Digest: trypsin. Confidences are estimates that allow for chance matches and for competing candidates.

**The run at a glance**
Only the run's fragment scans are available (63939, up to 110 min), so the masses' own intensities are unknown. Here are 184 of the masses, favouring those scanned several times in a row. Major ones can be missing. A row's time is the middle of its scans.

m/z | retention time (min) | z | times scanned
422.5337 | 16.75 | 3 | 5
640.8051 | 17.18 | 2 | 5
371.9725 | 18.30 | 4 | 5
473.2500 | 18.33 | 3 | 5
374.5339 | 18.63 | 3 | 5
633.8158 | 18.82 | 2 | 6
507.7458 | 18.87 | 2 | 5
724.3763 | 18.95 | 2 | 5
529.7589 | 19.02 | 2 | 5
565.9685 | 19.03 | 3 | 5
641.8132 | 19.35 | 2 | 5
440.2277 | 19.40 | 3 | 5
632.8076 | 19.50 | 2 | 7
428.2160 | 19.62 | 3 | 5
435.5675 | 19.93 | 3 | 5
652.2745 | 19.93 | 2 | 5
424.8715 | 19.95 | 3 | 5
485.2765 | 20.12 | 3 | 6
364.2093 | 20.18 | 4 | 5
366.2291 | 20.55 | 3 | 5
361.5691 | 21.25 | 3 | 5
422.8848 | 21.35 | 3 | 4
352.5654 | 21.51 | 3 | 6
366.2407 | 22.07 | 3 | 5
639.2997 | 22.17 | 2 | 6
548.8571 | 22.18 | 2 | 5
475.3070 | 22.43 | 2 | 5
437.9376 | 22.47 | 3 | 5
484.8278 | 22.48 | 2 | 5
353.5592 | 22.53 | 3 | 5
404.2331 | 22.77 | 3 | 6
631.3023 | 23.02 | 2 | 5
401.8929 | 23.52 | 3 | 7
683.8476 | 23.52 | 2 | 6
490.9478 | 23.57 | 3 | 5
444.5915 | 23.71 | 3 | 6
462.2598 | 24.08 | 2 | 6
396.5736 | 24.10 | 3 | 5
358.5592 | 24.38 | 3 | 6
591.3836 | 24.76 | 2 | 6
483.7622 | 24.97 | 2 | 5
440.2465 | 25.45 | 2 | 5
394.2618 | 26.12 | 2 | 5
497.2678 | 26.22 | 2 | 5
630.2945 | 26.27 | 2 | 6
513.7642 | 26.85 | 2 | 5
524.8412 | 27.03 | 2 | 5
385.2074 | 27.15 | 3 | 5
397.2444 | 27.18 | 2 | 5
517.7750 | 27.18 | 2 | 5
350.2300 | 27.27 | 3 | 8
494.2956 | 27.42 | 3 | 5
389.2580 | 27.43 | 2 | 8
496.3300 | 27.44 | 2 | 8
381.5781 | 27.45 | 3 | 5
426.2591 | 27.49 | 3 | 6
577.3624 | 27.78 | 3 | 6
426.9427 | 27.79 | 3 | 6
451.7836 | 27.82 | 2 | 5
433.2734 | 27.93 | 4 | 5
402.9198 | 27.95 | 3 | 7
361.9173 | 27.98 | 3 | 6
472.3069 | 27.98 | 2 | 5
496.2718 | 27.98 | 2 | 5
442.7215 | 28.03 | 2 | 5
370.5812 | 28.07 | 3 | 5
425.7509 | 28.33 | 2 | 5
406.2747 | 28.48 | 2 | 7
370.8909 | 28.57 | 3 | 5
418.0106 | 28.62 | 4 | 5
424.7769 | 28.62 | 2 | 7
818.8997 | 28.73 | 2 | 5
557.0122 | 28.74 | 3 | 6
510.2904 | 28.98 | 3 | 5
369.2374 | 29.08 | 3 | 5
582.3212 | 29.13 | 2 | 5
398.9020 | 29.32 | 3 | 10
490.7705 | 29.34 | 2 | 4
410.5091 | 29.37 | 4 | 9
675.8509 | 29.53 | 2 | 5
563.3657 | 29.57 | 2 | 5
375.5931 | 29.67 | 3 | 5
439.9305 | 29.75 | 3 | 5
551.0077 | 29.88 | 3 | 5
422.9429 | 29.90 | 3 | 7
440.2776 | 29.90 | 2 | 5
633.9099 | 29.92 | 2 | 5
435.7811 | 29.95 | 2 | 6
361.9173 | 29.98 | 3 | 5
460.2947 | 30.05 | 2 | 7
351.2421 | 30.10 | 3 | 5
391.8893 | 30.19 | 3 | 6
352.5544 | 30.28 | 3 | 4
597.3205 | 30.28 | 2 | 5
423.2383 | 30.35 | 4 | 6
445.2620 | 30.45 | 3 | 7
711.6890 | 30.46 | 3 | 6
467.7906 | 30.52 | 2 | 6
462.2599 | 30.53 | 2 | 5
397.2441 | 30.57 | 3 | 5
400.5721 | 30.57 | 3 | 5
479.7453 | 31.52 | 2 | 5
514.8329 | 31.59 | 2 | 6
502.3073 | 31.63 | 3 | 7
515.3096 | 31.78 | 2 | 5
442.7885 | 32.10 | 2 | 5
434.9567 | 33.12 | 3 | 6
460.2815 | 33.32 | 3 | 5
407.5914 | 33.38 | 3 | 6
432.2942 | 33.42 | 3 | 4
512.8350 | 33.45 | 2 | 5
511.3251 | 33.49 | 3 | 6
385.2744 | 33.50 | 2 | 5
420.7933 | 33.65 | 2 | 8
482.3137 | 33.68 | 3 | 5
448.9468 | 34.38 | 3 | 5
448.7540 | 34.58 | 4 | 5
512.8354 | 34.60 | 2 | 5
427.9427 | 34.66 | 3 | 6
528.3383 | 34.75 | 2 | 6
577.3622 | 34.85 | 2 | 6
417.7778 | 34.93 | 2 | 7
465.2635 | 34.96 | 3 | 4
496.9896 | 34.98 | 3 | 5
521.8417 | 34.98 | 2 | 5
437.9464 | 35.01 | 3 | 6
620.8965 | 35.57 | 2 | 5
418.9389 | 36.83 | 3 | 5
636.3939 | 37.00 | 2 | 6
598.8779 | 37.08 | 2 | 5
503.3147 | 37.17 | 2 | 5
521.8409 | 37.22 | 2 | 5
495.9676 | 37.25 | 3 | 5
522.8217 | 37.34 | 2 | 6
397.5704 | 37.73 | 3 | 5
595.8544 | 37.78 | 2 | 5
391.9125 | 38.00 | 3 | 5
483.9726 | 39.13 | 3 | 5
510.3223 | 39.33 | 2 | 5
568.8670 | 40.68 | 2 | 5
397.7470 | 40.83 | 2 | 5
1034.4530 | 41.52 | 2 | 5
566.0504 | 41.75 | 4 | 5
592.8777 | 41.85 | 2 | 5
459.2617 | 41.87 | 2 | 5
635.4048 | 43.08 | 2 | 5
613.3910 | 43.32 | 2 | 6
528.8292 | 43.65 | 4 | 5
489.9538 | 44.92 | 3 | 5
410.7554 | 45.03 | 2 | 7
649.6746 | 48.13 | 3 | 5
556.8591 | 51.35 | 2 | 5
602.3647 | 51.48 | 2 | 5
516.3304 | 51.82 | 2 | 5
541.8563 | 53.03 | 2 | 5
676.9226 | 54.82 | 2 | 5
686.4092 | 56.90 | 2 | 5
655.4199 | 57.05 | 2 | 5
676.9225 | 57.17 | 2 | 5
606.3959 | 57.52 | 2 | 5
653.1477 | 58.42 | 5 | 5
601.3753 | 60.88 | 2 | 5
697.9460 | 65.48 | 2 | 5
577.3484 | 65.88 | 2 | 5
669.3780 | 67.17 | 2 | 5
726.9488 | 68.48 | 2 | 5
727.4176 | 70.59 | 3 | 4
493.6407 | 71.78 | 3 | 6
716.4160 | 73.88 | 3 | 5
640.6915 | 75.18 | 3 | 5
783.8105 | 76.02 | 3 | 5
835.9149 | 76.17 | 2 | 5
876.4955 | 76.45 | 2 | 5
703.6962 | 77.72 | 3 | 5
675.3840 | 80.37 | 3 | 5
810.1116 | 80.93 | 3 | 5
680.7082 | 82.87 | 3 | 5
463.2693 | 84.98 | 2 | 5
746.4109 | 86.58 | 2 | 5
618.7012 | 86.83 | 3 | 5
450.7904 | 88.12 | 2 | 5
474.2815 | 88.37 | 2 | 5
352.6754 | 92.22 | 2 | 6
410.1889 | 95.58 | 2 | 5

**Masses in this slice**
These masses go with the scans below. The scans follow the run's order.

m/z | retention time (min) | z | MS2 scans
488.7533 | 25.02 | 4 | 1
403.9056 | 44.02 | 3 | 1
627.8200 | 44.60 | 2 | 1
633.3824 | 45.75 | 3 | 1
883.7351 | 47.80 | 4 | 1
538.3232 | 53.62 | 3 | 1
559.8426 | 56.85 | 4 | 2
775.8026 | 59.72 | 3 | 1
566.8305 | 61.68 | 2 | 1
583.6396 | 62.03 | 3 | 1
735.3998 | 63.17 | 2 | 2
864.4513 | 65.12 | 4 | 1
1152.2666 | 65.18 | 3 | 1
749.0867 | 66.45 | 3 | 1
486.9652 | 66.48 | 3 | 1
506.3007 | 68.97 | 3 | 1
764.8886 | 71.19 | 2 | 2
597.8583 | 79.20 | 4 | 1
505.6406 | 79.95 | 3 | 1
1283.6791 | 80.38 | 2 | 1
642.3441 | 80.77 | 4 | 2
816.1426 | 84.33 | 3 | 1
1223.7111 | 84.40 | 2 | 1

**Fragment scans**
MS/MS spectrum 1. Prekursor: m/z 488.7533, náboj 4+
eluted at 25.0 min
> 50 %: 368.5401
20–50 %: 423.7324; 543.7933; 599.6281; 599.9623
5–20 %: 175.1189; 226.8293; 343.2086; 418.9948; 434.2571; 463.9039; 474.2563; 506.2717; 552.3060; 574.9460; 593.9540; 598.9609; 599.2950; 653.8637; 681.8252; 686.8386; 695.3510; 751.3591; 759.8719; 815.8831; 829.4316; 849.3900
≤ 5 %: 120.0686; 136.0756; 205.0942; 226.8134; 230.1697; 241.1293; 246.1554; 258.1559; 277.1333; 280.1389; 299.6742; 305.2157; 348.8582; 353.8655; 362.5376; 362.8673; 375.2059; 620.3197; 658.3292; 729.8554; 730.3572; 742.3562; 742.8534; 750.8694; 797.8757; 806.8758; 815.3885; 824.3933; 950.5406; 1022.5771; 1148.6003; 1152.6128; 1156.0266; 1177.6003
Candidate: [+304.2071]-EEGNDTRPSRYPAR
Conf.: confident, 99%
Fragment assignments:
136.0756  Imm-Y
175.1189  y1
246.1554  y2
258.1559  int TR
305.2157  whole tag
343.2086  y3
368.5401  y9^3
375.2059  y6^2
423.7324  y7^2
434.2571  b1
463.9039  y12^3
506.2717  y4
543.7933  y9-NH3^2
552.3060  y9^2
620.3197  b3
658.3292  y11-NH3^2
686.8386  y12-NH3^2
695.3510  y12^2
750.8694  y13-H2O^2
751.3591  y13-NH3^2
759.8719  y13^2
829.4316  y7-NH3
849.3900  b5

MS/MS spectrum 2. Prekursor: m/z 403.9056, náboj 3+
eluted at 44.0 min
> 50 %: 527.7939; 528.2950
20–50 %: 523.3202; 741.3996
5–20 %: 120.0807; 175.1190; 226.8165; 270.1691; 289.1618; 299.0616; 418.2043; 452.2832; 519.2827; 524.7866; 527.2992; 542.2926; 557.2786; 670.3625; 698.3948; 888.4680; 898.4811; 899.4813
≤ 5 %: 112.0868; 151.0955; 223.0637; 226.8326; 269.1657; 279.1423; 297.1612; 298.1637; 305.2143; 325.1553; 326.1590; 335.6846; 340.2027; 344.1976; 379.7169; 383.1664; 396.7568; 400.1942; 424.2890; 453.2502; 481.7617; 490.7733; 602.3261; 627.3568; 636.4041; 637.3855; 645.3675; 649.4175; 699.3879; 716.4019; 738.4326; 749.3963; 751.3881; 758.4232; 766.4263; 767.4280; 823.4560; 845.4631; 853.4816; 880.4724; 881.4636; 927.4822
Candidate: [+304.2071]-FAIREGGR
Conf.: confident, 99%
Fragment assignments:
112.0868  Imm-R-NH3
120.0807  Imm-F
175.1190  y1
279.1423  y5-NH3^2
289.1618  y3
305.2143  whole tag
335.6846  y6-NH3^2
344.1976  y6^2
379.7169  y7^2
396.7568  b4^2
400.1942  y4-H2O
418.2043  y4
424.2890  a1
452.2832  b1
523.3202  b2
557.2786  y5-NH3
636.4041  b3
670.3625  y6-NH3
741.3996  y7-NH3
758.4232  y7

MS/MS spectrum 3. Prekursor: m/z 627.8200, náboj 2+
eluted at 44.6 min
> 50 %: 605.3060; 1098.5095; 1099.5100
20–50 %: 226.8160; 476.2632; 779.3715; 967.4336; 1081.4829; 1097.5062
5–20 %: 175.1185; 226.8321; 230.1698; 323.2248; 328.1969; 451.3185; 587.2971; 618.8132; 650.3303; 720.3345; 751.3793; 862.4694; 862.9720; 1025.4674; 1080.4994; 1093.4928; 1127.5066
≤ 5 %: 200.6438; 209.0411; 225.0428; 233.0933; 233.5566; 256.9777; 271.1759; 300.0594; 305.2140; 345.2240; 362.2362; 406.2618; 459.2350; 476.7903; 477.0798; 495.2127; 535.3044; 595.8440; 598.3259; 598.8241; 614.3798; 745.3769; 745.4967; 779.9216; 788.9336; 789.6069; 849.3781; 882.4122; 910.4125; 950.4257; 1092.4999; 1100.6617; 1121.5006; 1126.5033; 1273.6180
Candidate: [+304.2071]-TEDEMGLR
Conf.: confident, 99%
Fragment assignments:
175.1185  y1
271.1759  y2-NH3
305.2140  whole tag
328.1969  y3-NH3
345.2240  y3
406.2618  b1
459.2350  y4-NH3
476.2632  y4
535.3044  b2
587.2971  y5-H2O
605.3060  y5
618.8132  precursor-H2O^2
650.3303  b3
720.3345  y6
751.3793  a4
779.3715  b4
849.3781  y7
882.4122  a5
910.4125  b5
967.4336  b6

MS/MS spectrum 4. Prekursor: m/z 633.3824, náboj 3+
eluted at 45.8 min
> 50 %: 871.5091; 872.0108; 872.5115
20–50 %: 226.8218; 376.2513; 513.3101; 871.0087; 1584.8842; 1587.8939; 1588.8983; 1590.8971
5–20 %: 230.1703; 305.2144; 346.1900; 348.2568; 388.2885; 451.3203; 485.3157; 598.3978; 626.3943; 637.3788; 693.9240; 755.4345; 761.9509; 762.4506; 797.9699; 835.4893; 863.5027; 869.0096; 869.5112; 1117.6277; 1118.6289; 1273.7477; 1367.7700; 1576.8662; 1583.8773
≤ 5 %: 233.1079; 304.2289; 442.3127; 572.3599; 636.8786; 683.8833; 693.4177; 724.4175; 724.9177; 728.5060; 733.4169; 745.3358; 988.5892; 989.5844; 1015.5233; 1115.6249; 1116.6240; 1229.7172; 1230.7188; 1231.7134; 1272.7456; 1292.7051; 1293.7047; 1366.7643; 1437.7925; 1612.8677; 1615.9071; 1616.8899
Candidate: [+304.2071]-AHIEEMK[+304.2071]K[+304.2071]
Conf.: confident, 99%
Fragment assignments:
305.2144  whole tag
348.2568  a1
376.2513  b1
442.3127  y2^2
451.3203  y1
485.3157  a2
513.3101  b2
572.3599  y4^2
598.3978  a3
626.3943  b3
636.8786  y5^2
637.3788  y5^2 13C
693.4177  y6^2
693.9240  y6^2 13C
724.4175  b7^2
724.9177  b7^2 13C
755.4345  b4
761.9509  y7^2
762.4506  y7^2 13C
1015.5233  b6
1272.7456  y5

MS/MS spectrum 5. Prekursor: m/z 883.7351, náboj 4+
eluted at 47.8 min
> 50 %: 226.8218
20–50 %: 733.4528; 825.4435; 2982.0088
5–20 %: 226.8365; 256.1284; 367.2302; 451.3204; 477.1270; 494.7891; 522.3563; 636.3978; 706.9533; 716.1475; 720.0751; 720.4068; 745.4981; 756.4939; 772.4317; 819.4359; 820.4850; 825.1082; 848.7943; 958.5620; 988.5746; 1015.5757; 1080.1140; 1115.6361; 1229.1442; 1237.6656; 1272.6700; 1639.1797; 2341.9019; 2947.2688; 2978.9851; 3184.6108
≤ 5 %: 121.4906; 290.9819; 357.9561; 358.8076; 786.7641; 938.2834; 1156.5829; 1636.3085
Candidate: [+304.2071]-K[+304.2071]K[+304.2071]QDVMTGDNQAEDAPASPNAK[+304.2071]
Conf.: confident, 99%
Fragment assignments:
256.1284  int PAS
367.2302  y4^2
451.3204  y1
494.7891  y7^2
522.3563  y2
636.3978  y3
706.9533  b4^2
720.0751  b11^3
720.4068  b11^3 13C
733.4528  y4
756.4939  b5^2
786.7641  b13^3
820.4850  y5
825.1082  b14^3
825.4435  b14^3 13C
848.7943  b15^3
958.5620  b9^2
988.5746  y7
1015.5757  b10^2
1272.6700  b15^2

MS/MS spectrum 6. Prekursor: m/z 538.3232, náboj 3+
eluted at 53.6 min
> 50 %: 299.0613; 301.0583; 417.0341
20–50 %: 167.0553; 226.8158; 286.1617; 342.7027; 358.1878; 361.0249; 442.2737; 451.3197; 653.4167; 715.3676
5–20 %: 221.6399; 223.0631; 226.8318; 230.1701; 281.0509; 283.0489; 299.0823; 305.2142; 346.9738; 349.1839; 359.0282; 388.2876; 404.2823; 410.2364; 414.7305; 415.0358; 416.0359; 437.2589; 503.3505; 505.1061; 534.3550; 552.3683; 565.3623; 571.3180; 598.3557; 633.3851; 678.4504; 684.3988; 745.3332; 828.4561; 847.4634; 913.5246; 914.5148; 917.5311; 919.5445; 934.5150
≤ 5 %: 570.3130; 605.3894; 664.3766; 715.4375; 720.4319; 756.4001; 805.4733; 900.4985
Candidate: [+304.2071]-HELYITTK[+304.2071]
Conf.: confident, 99%
Fragment assignments:
221.6399  b1^2
286.1617  b2^2
305.2142  whole tag
342.7027  b3^2
442.2737  b1
451.3197  y1
534.3550  y2-H2O
552.3683  y2
571.3180  b2
653.4167  y3
684.3988  b3
847.4634  b4

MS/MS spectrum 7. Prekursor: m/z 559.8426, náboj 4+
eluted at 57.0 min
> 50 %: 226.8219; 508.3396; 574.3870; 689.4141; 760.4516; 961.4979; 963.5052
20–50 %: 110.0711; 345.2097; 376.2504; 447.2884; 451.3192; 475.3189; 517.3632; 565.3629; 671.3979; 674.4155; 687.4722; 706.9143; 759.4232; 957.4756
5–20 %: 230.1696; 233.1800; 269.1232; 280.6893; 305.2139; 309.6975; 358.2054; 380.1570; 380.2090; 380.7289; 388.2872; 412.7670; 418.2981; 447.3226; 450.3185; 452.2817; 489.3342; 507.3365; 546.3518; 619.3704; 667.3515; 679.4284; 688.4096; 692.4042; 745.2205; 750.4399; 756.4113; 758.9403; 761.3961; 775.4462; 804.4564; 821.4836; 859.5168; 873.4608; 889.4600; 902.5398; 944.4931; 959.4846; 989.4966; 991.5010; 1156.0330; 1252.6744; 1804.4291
Candidate: [+304.2071]-AVVIHADK[+304.2071]DDLK[+304.2071]
Conf.: confident, 99%
Fragment assignments:
110.0711  Imm-H
305.2139  whole tag
376.2504  b1
412.7670  b5^2
447.3226  a2
451.3192  y1
475.3189  b2
574.3870  b3
619.3704  int ADK[+304.2071]
671.3979  y6^2
679.4284  y3
687.4722  b4
706.9143  y7^2
775.4462  y8^2

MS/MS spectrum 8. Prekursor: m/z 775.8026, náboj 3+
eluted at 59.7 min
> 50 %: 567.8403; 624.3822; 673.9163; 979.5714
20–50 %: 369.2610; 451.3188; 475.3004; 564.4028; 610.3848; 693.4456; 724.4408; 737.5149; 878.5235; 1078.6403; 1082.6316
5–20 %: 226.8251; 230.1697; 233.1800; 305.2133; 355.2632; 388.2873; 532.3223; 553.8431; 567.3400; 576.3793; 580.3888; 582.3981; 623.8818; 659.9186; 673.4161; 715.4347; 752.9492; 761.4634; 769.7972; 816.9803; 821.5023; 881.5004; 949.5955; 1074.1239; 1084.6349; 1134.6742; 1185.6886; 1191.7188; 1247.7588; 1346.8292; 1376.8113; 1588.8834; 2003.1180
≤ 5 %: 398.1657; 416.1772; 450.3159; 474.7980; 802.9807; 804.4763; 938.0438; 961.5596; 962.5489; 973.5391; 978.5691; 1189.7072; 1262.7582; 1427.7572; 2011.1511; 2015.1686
Candidate: [+304.2071]-K[+304.2071]PDNALVTGQELK[+304.2071]
Conf.: confident, 99%
Fragment assignments:
305.2133  whole tag
369.2610  b1^2
398.1657  int PDNA
416.1772  int TGQE
451.3188  y1
475.3004  b3^2
532.3223  b4^2
564.4028  y2
567.8403  b5^2
624.3822  b6^2
673.9163  b7^2
693.4456  y3
715.4347  b8-H2O^2
724.4408  b8^2
737.5149  b1
752.9492  b9^2
769.7972  precursor-H2O^3
804.4763  y4-NH3
816.9803  b10^2
821.5023  y4
878.5235  y5
881.5004  b11^2
938.0438  b12^2
949.5955  b3
961.5596  y6-H2O
962.5489  y6-NH3
979.5714  y6
1078.6403  y7
1134.6742  b5
1191.7188  y8
1247.7588  b6
1262.7582  y9
1346.8292  b7
1376.8113  y10
1588.8834  y12

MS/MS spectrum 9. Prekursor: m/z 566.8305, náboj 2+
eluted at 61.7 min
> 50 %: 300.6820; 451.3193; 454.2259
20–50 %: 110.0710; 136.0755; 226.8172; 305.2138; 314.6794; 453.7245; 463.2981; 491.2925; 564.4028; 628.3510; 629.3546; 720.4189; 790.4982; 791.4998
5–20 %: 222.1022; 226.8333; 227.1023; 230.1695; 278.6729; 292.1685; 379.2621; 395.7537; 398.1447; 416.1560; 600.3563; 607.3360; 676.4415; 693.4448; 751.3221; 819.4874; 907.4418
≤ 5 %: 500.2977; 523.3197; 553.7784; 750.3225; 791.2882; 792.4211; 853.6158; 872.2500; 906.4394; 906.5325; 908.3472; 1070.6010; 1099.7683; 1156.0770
Candidate: none found

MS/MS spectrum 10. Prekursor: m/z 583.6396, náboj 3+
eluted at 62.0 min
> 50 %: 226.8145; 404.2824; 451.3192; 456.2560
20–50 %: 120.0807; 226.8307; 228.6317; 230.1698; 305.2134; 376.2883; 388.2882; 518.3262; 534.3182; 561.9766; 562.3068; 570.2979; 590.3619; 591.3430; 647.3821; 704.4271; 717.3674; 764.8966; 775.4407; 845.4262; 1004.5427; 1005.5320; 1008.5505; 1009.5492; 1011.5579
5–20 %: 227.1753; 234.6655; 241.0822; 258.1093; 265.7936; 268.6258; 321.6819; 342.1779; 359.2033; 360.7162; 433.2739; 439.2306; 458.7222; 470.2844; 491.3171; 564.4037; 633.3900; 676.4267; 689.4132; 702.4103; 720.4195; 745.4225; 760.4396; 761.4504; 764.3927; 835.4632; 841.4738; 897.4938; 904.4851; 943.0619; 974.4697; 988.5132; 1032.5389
Candidate: [+304.2071]-VWGQEQFNPPSR
Conf.: confident, 99%
Fragment assignments:
120.0807  Imm-F
228.6317  y4^2
305.2134  whole tag
342.1779  y3-NH3
359.2033  y3
376.2883  a1
404.2824  b1
439.2306  y4-NH3
456.2560  y4
570.2979  y5
590.3619  b2
647.3821  b3
717.3674  y6
775.4407  b4
845.4262  y7
904.4851  b5
974.4697  y8
1004.5427  a6
1032.5389  b6

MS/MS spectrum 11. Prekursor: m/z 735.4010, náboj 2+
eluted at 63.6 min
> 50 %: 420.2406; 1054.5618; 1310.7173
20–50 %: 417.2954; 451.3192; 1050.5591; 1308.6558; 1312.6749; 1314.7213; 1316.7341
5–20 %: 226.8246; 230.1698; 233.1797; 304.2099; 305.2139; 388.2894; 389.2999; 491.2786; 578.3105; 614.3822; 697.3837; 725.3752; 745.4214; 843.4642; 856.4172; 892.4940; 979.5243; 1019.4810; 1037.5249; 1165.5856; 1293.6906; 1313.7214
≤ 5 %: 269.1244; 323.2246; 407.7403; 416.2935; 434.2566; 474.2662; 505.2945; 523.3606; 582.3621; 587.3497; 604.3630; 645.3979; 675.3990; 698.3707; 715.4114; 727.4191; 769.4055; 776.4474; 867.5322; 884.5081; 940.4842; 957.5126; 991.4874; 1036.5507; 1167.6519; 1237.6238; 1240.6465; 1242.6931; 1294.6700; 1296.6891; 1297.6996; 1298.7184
Candidate: [+304.2071]-N[+0.9840]ASFMYK[+304.2071]
Conf.: confident, 99%
Fragment assignments:
305.2139  whole tag
420.2406  b1
451.3192  y1
491.2786  b2
578.3105  b3
614.3822  y2
697.3837  a4
725.3752  b4
745.4214  y3
856.4172  b5
892.4940  y4
979.5243  y5
991.4874  a6
1019.4810  b6
1050.5591  y6

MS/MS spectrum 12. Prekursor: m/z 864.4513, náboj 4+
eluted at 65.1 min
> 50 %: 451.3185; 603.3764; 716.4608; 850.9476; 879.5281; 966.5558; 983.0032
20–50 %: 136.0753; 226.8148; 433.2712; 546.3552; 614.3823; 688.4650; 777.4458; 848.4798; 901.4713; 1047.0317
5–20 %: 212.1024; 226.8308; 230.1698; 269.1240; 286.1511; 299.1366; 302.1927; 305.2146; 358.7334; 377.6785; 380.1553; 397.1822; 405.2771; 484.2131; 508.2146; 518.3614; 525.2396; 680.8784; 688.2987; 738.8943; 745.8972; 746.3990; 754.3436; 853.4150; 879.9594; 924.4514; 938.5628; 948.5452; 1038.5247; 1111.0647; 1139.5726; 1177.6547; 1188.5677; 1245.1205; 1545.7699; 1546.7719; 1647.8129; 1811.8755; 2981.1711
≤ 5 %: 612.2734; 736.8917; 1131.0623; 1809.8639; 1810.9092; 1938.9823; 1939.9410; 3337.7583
Candidate: [+304.2071]-QIGIYSPNGQQYTPQDREQVAYYK[+304.2071]
Conf.: confident, 99%
Fragment assignments:
136.0753  Imm-Y
212.1024  int PN
269.1240  int PNG
286.1511  int RE
299.1366  int SPN
305.2146  whole tag
397.1822  int PNGQ
405.2771  a1
433.2712  b1
451.3185  y1
518.3614  a2
525.2396  int PNGQQ
546.3552  b2
603.3764  b3
614.3823  y2
680.8784  y8^2
688.2987  int PNGQQY
688.4650  a4
716.4608  b4
754.3436  int PQDREQ
777.4458  y3
848.4798  y4
850.9476  y11^2
879.5281  b5
901.4713  y12^2
938.5628  a6
948.5452  b6-H2O
966.5558  b6
983.0032  y13^2
1038.5247  y14-NH3^2
1047.0317  y14^2
1111.0647  y15^2
1131.0623  y16-NH3^2
1139.5726  y16^2
1177.6547  b8
1245.1205  y18^2

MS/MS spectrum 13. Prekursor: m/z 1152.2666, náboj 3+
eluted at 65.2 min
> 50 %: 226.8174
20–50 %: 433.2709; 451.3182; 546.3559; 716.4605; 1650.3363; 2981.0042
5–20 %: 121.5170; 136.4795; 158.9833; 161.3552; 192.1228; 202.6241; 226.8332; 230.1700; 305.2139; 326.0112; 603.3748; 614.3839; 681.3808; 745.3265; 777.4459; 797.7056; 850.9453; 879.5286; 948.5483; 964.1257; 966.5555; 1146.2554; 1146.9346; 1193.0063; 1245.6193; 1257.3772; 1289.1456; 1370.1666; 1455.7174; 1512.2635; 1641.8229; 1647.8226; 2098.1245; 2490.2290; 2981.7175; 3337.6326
Same neutral mass as scan 12, at another charge and at about the same time. Recurring here: scan 12's b3, b4, b5, b6, y1, y2, y3 and y11^2.
Candidate: [+304.2071]-QIGIYSPNGQQYTPQDREQVAYYK[+304.2071]
Conf.: fairly confident, 90%
Fragment assignments:
305.2139  whole tag
433.2709  b1
451.3182  y1
546.3559  b2
603.3748  b3
614.3839  y2
716.4605  b4
777.4459  y3
850.9453  y11^2
879.5286  b5
948.5483  b6-H2O
966.5555  b6
1146.2554  precursor-H2O^3
1245.6193  b19-H2O^2
1370.1666  y20^2
2490.2290  b19-H2O

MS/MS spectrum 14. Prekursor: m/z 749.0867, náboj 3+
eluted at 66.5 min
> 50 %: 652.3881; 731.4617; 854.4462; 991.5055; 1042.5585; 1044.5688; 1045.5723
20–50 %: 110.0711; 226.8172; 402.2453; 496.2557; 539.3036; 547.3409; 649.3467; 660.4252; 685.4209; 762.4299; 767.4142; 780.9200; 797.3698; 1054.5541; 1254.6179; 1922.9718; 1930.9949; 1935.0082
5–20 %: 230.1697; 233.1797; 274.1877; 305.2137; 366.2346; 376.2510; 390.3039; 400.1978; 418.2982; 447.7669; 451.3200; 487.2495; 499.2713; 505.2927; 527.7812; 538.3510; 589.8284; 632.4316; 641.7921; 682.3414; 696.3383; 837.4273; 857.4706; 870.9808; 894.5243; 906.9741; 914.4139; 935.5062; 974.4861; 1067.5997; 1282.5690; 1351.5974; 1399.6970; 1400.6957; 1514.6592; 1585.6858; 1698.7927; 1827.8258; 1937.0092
Candidate: [+304.2071]-AESGIPYRPIGDFSK[+304.2071]
Conf.: confident, 99%
Fragment assignments:
305.2137  whole tag
376.2510  b1
451.3200  y1
505.2927  b2
538.3510  y2
589.8284  b8^2
649.3467  b4
685.4209  y3
762.4299  b5
780.9200  b12^2
854.4462  b13^2
857.4706  y5
870.9808  y13^2
935.5062  y14^2
1067.5997  y7

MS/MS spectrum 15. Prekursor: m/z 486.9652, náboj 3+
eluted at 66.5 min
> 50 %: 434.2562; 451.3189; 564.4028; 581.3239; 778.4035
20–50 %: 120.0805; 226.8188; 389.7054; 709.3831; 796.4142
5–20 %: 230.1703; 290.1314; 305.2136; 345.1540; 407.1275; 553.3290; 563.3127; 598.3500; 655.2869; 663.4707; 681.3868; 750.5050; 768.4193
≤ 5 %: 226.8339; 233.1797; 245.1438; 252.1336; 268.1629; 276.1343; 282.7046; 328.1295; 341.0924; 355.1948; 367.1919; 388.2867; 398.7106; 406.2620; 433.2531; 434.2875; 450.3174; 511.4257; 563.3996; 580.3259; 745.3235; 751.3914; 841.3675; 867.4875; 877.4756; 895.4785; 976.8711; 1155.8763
Candidate: [+304.2071]-EFQSVLK[+304.2071]
Conf.: confident, 99%
Fragment assignments:
120.0805  Imm-F
276.1343  int FQ
282.7046  y2^2
305.2136  whole tag
406.2620  a1
434.2562  b1
434.2875  y1-NH3
451.3189  y1
553.3290  a2
563.3127  b2-H2O
564.4028  y2
581.3239  b2
663.4707  y3
681.3868  a3
709.3831  b3
750.5050  y4
768.4193  a4
778.4035  b4-H2O
796.4142  b4
867.4875  a5
877.4756  b5-H2O
895.4785  b5

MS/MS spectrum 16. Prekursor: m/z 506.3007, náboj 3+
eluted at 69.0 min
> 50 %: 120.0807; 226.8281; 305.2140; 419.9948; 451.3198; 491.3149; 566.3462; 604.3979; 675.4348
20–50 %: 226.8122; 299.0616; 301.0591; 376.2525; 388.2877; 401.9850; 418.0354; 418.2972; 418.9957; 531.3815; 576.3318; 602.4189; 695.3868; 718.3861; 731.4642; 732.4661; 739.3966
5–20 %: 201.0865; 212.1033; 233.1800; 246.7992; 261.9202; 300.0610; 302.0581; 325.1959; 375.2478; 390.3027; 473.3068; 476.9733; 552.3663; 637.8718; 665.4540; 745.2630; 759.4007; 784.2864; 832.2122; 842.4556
Candidate: [+304.2071]-VSIAFEDK[+304.2071]
Conf.: confident, 99%
Fragment assignments:
120.0807  Imm-F
305.2140  whole tag
451.3198  y1
473.3068  b2-H2O
491.3149  b2
566.3462  y2
604.3979  b3
675.4348  b4
695.3868  y3
842.4556  y4

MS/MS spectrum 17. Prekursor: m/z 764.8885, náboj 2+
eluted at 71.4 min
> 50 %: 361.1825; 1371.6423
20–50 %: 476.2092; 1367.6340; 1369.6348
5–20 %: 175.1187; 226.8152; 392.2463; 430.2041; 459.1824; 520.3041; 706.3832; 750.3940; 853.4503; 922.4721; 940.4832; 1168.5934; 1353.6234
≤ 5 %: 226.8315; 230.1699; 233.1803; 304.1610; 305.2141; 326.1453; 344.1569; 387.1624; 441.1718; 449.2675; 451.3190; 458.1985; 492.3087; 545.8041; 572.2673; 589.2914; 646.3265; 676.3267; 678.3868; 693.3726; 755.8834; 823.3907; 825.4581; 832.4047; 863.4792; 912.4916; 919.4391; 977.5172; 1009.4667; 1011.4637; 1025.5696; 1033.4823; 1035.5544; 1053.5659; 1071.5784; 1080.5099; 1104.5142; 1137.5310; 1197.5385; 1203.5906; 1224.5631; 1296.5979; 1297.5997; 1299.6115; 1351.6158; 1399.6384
Candidate: [+304.2071]-SGAWFSIN[+0.9840]GER
Conf.: confident, 99%
Fragment assignments:
175.1187  y1
304.1610  y2
305.2141  whole tag
344.1569  y3-NH3
361.1825  y3
392.2463  b1
449.2675  b2
458.1985  y4-H2O
459.1824  y4-NH3
476.2092  y4
492.3087  a3
520.3041  b3
572.2673  y5-NH3
589.2914  y5
676.3267  y6
678.3868  a4
706.3832  b4
755.8834  precursor-H2O^2
823.3907  y7
825.4581  a5
853.4503  b5
912.4916  a6
922.4721  b6-H2O
940.4832  b6
1009.4667  y8
1025.5696  a7
1035.5544  b7-H2O
1053.5659  b7
1080.5099  y9
1137.5310  y10
1168.5934  b8

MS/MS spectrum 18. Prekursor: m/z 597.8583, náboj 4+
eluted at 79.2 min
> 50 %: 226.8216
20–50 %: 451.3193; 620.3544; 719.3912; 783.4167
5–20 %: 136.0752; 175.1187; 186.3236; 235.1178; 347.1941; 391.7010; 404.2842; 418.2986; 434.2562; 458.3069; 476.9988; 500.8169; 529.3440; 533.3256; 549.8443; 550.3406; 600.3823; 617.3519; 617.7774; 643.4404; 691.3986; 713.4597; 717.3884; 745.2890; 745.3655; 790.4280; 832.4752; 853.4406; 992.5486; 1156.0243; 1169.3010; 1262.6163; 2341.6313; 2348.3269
Candidate: [+304.2071]-EVGEAPLK[+304.2071]ENLAAGLLR
Conf.: confident, 99%
Fragment assignments:
175.1187  y1
434.2562  b1
458.3069  y4
529.3440  y5
533.3256  b2
600.3823  y6
643.4404  int PLK[+304.2071]
713.4597  y7
719.3912  b4
790.4280  b5

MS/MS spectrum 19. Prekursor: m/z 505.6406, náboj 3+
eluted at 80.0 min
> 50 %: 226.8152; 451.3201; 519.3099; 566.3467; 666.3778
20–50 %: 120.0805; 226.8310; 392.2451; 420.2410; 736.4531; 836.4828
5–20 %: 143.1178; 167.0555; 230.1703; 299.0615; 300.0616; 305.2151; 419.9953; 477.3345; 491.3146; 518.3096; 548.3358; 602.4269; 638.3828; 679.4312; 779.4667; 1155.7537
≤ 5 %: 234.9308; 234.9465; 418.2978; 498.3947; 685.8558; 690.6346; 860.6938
Candidate: [+304.2071]-DVFLGLDK[+304.2071]
Conf.: confident, 99%
Fragment assignments:
120.0805  Imm-F
305.2151  whole tag
392.2451  a1
420.2410  b1
451.3201  y1
491.3146  a2
519.3099  b2
548.3358  y7^2
566.3467  y2
638.3828  a3
666.3778  b3
679.4312  y3
736.4531  y4
779.4667  b4
836.4828  b5

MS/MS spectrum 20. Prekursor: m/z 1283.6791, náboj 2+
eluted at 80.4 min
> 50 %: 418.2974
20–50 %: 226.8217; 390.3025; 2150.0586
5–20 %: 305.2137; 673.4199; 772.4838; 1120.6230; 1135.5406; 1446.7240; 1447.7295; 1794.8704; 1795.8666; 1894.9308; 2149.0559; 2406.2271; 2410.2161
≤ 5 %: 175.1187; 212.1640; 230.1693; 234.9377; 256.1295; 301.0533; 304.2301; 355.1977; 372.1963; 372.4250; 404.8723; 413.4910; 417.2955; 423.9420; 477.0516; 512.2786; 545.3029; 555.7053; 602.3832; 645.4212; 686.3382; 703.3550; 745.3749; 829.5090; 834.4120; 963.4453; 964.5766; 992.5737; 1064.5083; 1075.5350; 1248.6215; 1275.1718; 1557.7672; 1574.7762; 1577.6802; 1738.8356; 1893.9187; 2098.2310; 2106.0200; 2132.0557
Candidate: [+304.2071]-IPSAVGYQPTLATEMGTLQER
Conf.: confident, 99%
Fragment assignments:
175.1187  y1
256.1295  int PSA
305.2137  whole tag
355.1977  int PSAV
390.3025  a1
418.2974  b1
545.3029  y4
602.3832  b3
645.4212  a4
673.4199  b4
772.4838  b5
829.5090  b6
834.4120  y7
963.4453  y8
964.5766  a7
992.5737  b7
1064.5083  y9
1120.6230  b8
1135.5406  y10
1248.6215  y11
1275.1718  precursor-NH3^2
1446.7240  y13
1447.7295  y13 13C
1557.7672  y14-NH3
1574.7762  y14
1794.8704  y16
1795.8666  y16 13C
1893.9187  y17
2149.0559  y20

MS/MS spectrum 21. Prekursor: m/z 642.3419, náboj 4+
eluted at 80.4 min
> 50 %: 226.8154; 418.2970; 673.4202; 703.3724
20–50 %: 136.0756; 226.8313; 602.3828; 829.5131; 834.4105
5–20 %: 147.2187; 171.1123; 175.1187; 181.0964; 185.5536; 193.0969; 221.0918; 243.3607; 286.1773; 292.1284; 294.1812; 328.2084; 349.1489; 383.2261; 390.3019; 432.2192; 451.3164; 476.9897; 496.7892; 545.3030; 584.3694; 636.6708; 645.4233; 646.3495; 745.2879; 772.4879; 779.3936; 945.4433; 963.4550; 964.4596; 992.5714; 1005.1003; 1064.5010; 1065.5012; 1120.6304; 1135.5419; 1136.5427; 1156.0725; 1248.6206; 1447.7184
Same neutral mass as scan 20, in a different charge state and at about the same time. Shared peaks include that scan's b8, y1, y4, y7, y8, y9, y10 and y11.
Candidate: [+304.2071]-IPSAVGYQPTLATEMGTLQER
Conf.: confident, 99%
Fragment assignments:
136.0756  Imm-Y
171.1123  int AV
175.1187  y1
193.0969  int GY-CO
221.0918  int GY
286.1773  int TLA
292.1284  int YQ
349.1489  int GYQ
383.2261  int PTLA
390.3019  a1
418.2970  b1
432.2192  y3
545.3030  y4
584.3694  b3-H2O
602.3828  b3
645.4233  a4
646.3495  y5
673.4202  b4
703.3724  y6
772.4879  b5
829.5131  b6
834.4105  y7
945.4433  y8-H2O
963.4550  y8
992.5714  b7
1064.5010  y9
1065.5012  y9 13C
1120.6304  b8
1135.5419  y10
1136.5427  y10 13C
1248.6206  y11

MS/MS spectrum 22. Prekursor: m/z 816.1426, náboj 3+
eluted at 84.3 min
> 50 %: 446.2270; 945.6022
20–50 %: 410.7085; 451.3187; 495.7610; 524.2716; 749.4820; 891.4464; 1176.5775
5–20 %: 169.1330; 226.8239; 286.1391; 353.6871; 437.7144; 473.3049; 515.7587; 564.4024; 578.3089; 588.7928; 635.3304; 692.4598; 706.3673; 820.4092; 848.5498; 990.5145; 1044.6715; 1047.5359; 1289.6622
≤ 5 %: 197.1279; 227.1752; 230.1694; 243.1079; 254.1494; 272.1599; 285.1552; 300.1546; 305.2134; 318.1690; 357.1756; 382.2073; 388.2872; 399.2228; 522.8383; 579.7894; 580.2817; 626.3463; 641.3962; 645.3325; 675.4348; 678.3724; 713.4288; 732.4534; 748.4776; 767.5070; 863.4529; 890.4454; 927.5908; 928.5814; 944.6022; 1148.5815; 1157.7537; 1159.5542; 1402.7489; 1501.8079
Candidate: [+304.2071]-DASGANAVGEILVPVGQLK[+304.2071]
Conf.: confident, 99%
Fragment assignments:
169.1330  int VP-CO
197.1279  int VP
227.1752  int IL
243.1079  int GAN
254.1494  int PVG
285.1552  int NAV
286.1391  int VGE
300.1546  int GEI
305.2134  whole tag
357.1756  int AVGE
382.2073  int PVGQ
399.2228  int VGEI
451.3187  y1
473.3049  y6^2
522.8383  y7^2
564.4024  y2
578.3089  b3
635.3304  b4
675.4348  y3-NH3
678.3724  a5
692.4598  y3
706.3673  b5
732.4534  y4-NH3
749.4820  y4
820.4092  b6
848.5498  y5
863.4529  a7
891.4464  b7
928.5814  y6-NH3
945.6022  y6
990.5145  b8
1044.6715  y7
1047.5359  b9
1148.5815  a10
1157.7537  y8
1159.5542  b10-NH3
1176.5775  b10
1289.6622  b11
1402.7489  b12
1501.8079  b13

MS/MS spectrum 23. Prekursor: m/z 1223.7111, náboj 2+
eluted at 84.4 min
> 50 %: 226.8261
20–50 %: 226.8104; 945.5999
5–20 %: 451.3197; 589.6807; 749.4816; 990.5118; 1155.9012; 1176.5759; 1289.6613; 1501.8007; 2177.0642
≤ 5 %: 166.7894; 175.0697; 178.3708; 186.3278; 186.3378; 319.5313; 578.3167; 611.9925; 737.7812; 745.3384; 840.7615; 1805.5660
Same neutral mass as scan 22, at another charge and at about the same time. Shared peaks include scan 22's b8, b10, b11, b13, y1, y4 and y6.
Candidate: [+304.2071]-DASGANAVGEILVPVGQLK[+304.2071]
Conf.: fairly confident, 90%
Fragment assignments:
451.3197  y1
749.4816  y4
945.5999  y6
990.5118  b8
1176.5759  b10
1289.6613  b11
1501.8007  b13

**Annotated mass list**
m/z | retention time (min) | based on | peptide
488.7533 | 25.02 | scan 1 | [+304.2071]-EEGNDTRPSRYPAR
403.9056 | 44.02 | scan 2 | [+304.2071]-FAIREGGR
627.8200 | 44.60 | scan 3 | [+304.2071]-TEDEMGLR
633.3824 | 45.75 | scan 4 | [+304.2071]-AHIEEMK[+304.2071]K[+304.2071]
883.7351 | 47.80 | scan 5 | [+304.2071]-K[+304.2071]K[+304.2071]QDVMTGDNQAEDAPASPNAK[+304.2071]
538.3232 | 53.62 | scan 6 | [+304.2071]-HELYITTK[+304.2071]
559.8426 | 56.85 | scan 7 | [+304.2071]-AVVIHADK[+304.2071]DDLK[+304.2071]
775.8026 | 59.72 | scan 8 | [+304.2071]-K[+304.2071]PDNALVTGQELK[+304.2071]
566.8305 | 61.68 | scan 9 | unassigned
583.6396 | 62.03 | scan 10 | [+304.2071]-VWGQEQFNPPSR
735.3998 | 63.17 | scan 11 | [+304.2071]-N[+0.9840]ASFMYK[+304.2071]
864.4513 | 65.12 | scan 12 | [+304.2071]-QIGIYSPNGQQYTPQDREQVAYYK[+304.2071]
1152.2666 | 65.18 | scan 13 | [+304.2071]-QIGIYSPNGQQYTPQDREQVAYYK[+304.2071]
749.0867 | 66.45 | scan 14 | [+304.2071]-AESGIPYRPIGDFSK[+304.2071]
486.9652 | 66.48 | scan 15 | [+304.2071]-EFQSVLK[+304.2071]
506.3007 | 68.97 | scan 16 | [+304.2071]-VSIAFEDK[+304.2071]
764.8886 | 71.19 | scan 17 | [+304.2071]-SGAWFSIN[+0.9840]GER
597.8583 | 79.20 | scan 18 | [+304.2071]-EVGEAPLK[+304.2071]ENLAAGLLR
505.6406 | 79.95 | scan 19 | [+304.2071]-DVFLGLDK[+304.2071]
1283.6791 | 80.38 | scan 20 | [+304.2071]-IPSAVGYQPTLATEMGTLQER
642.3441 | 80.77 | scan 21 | [+304.2071]-IPSAVGYQPTLATEMGTLQER
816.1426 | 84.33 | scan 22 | [+304.2071]-DASGANAVGEILVPVGQLK[+304.2071]
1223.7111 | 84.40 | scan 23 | [+304.2071]-DASGANAVGEILVPVGQLK[+304.2071]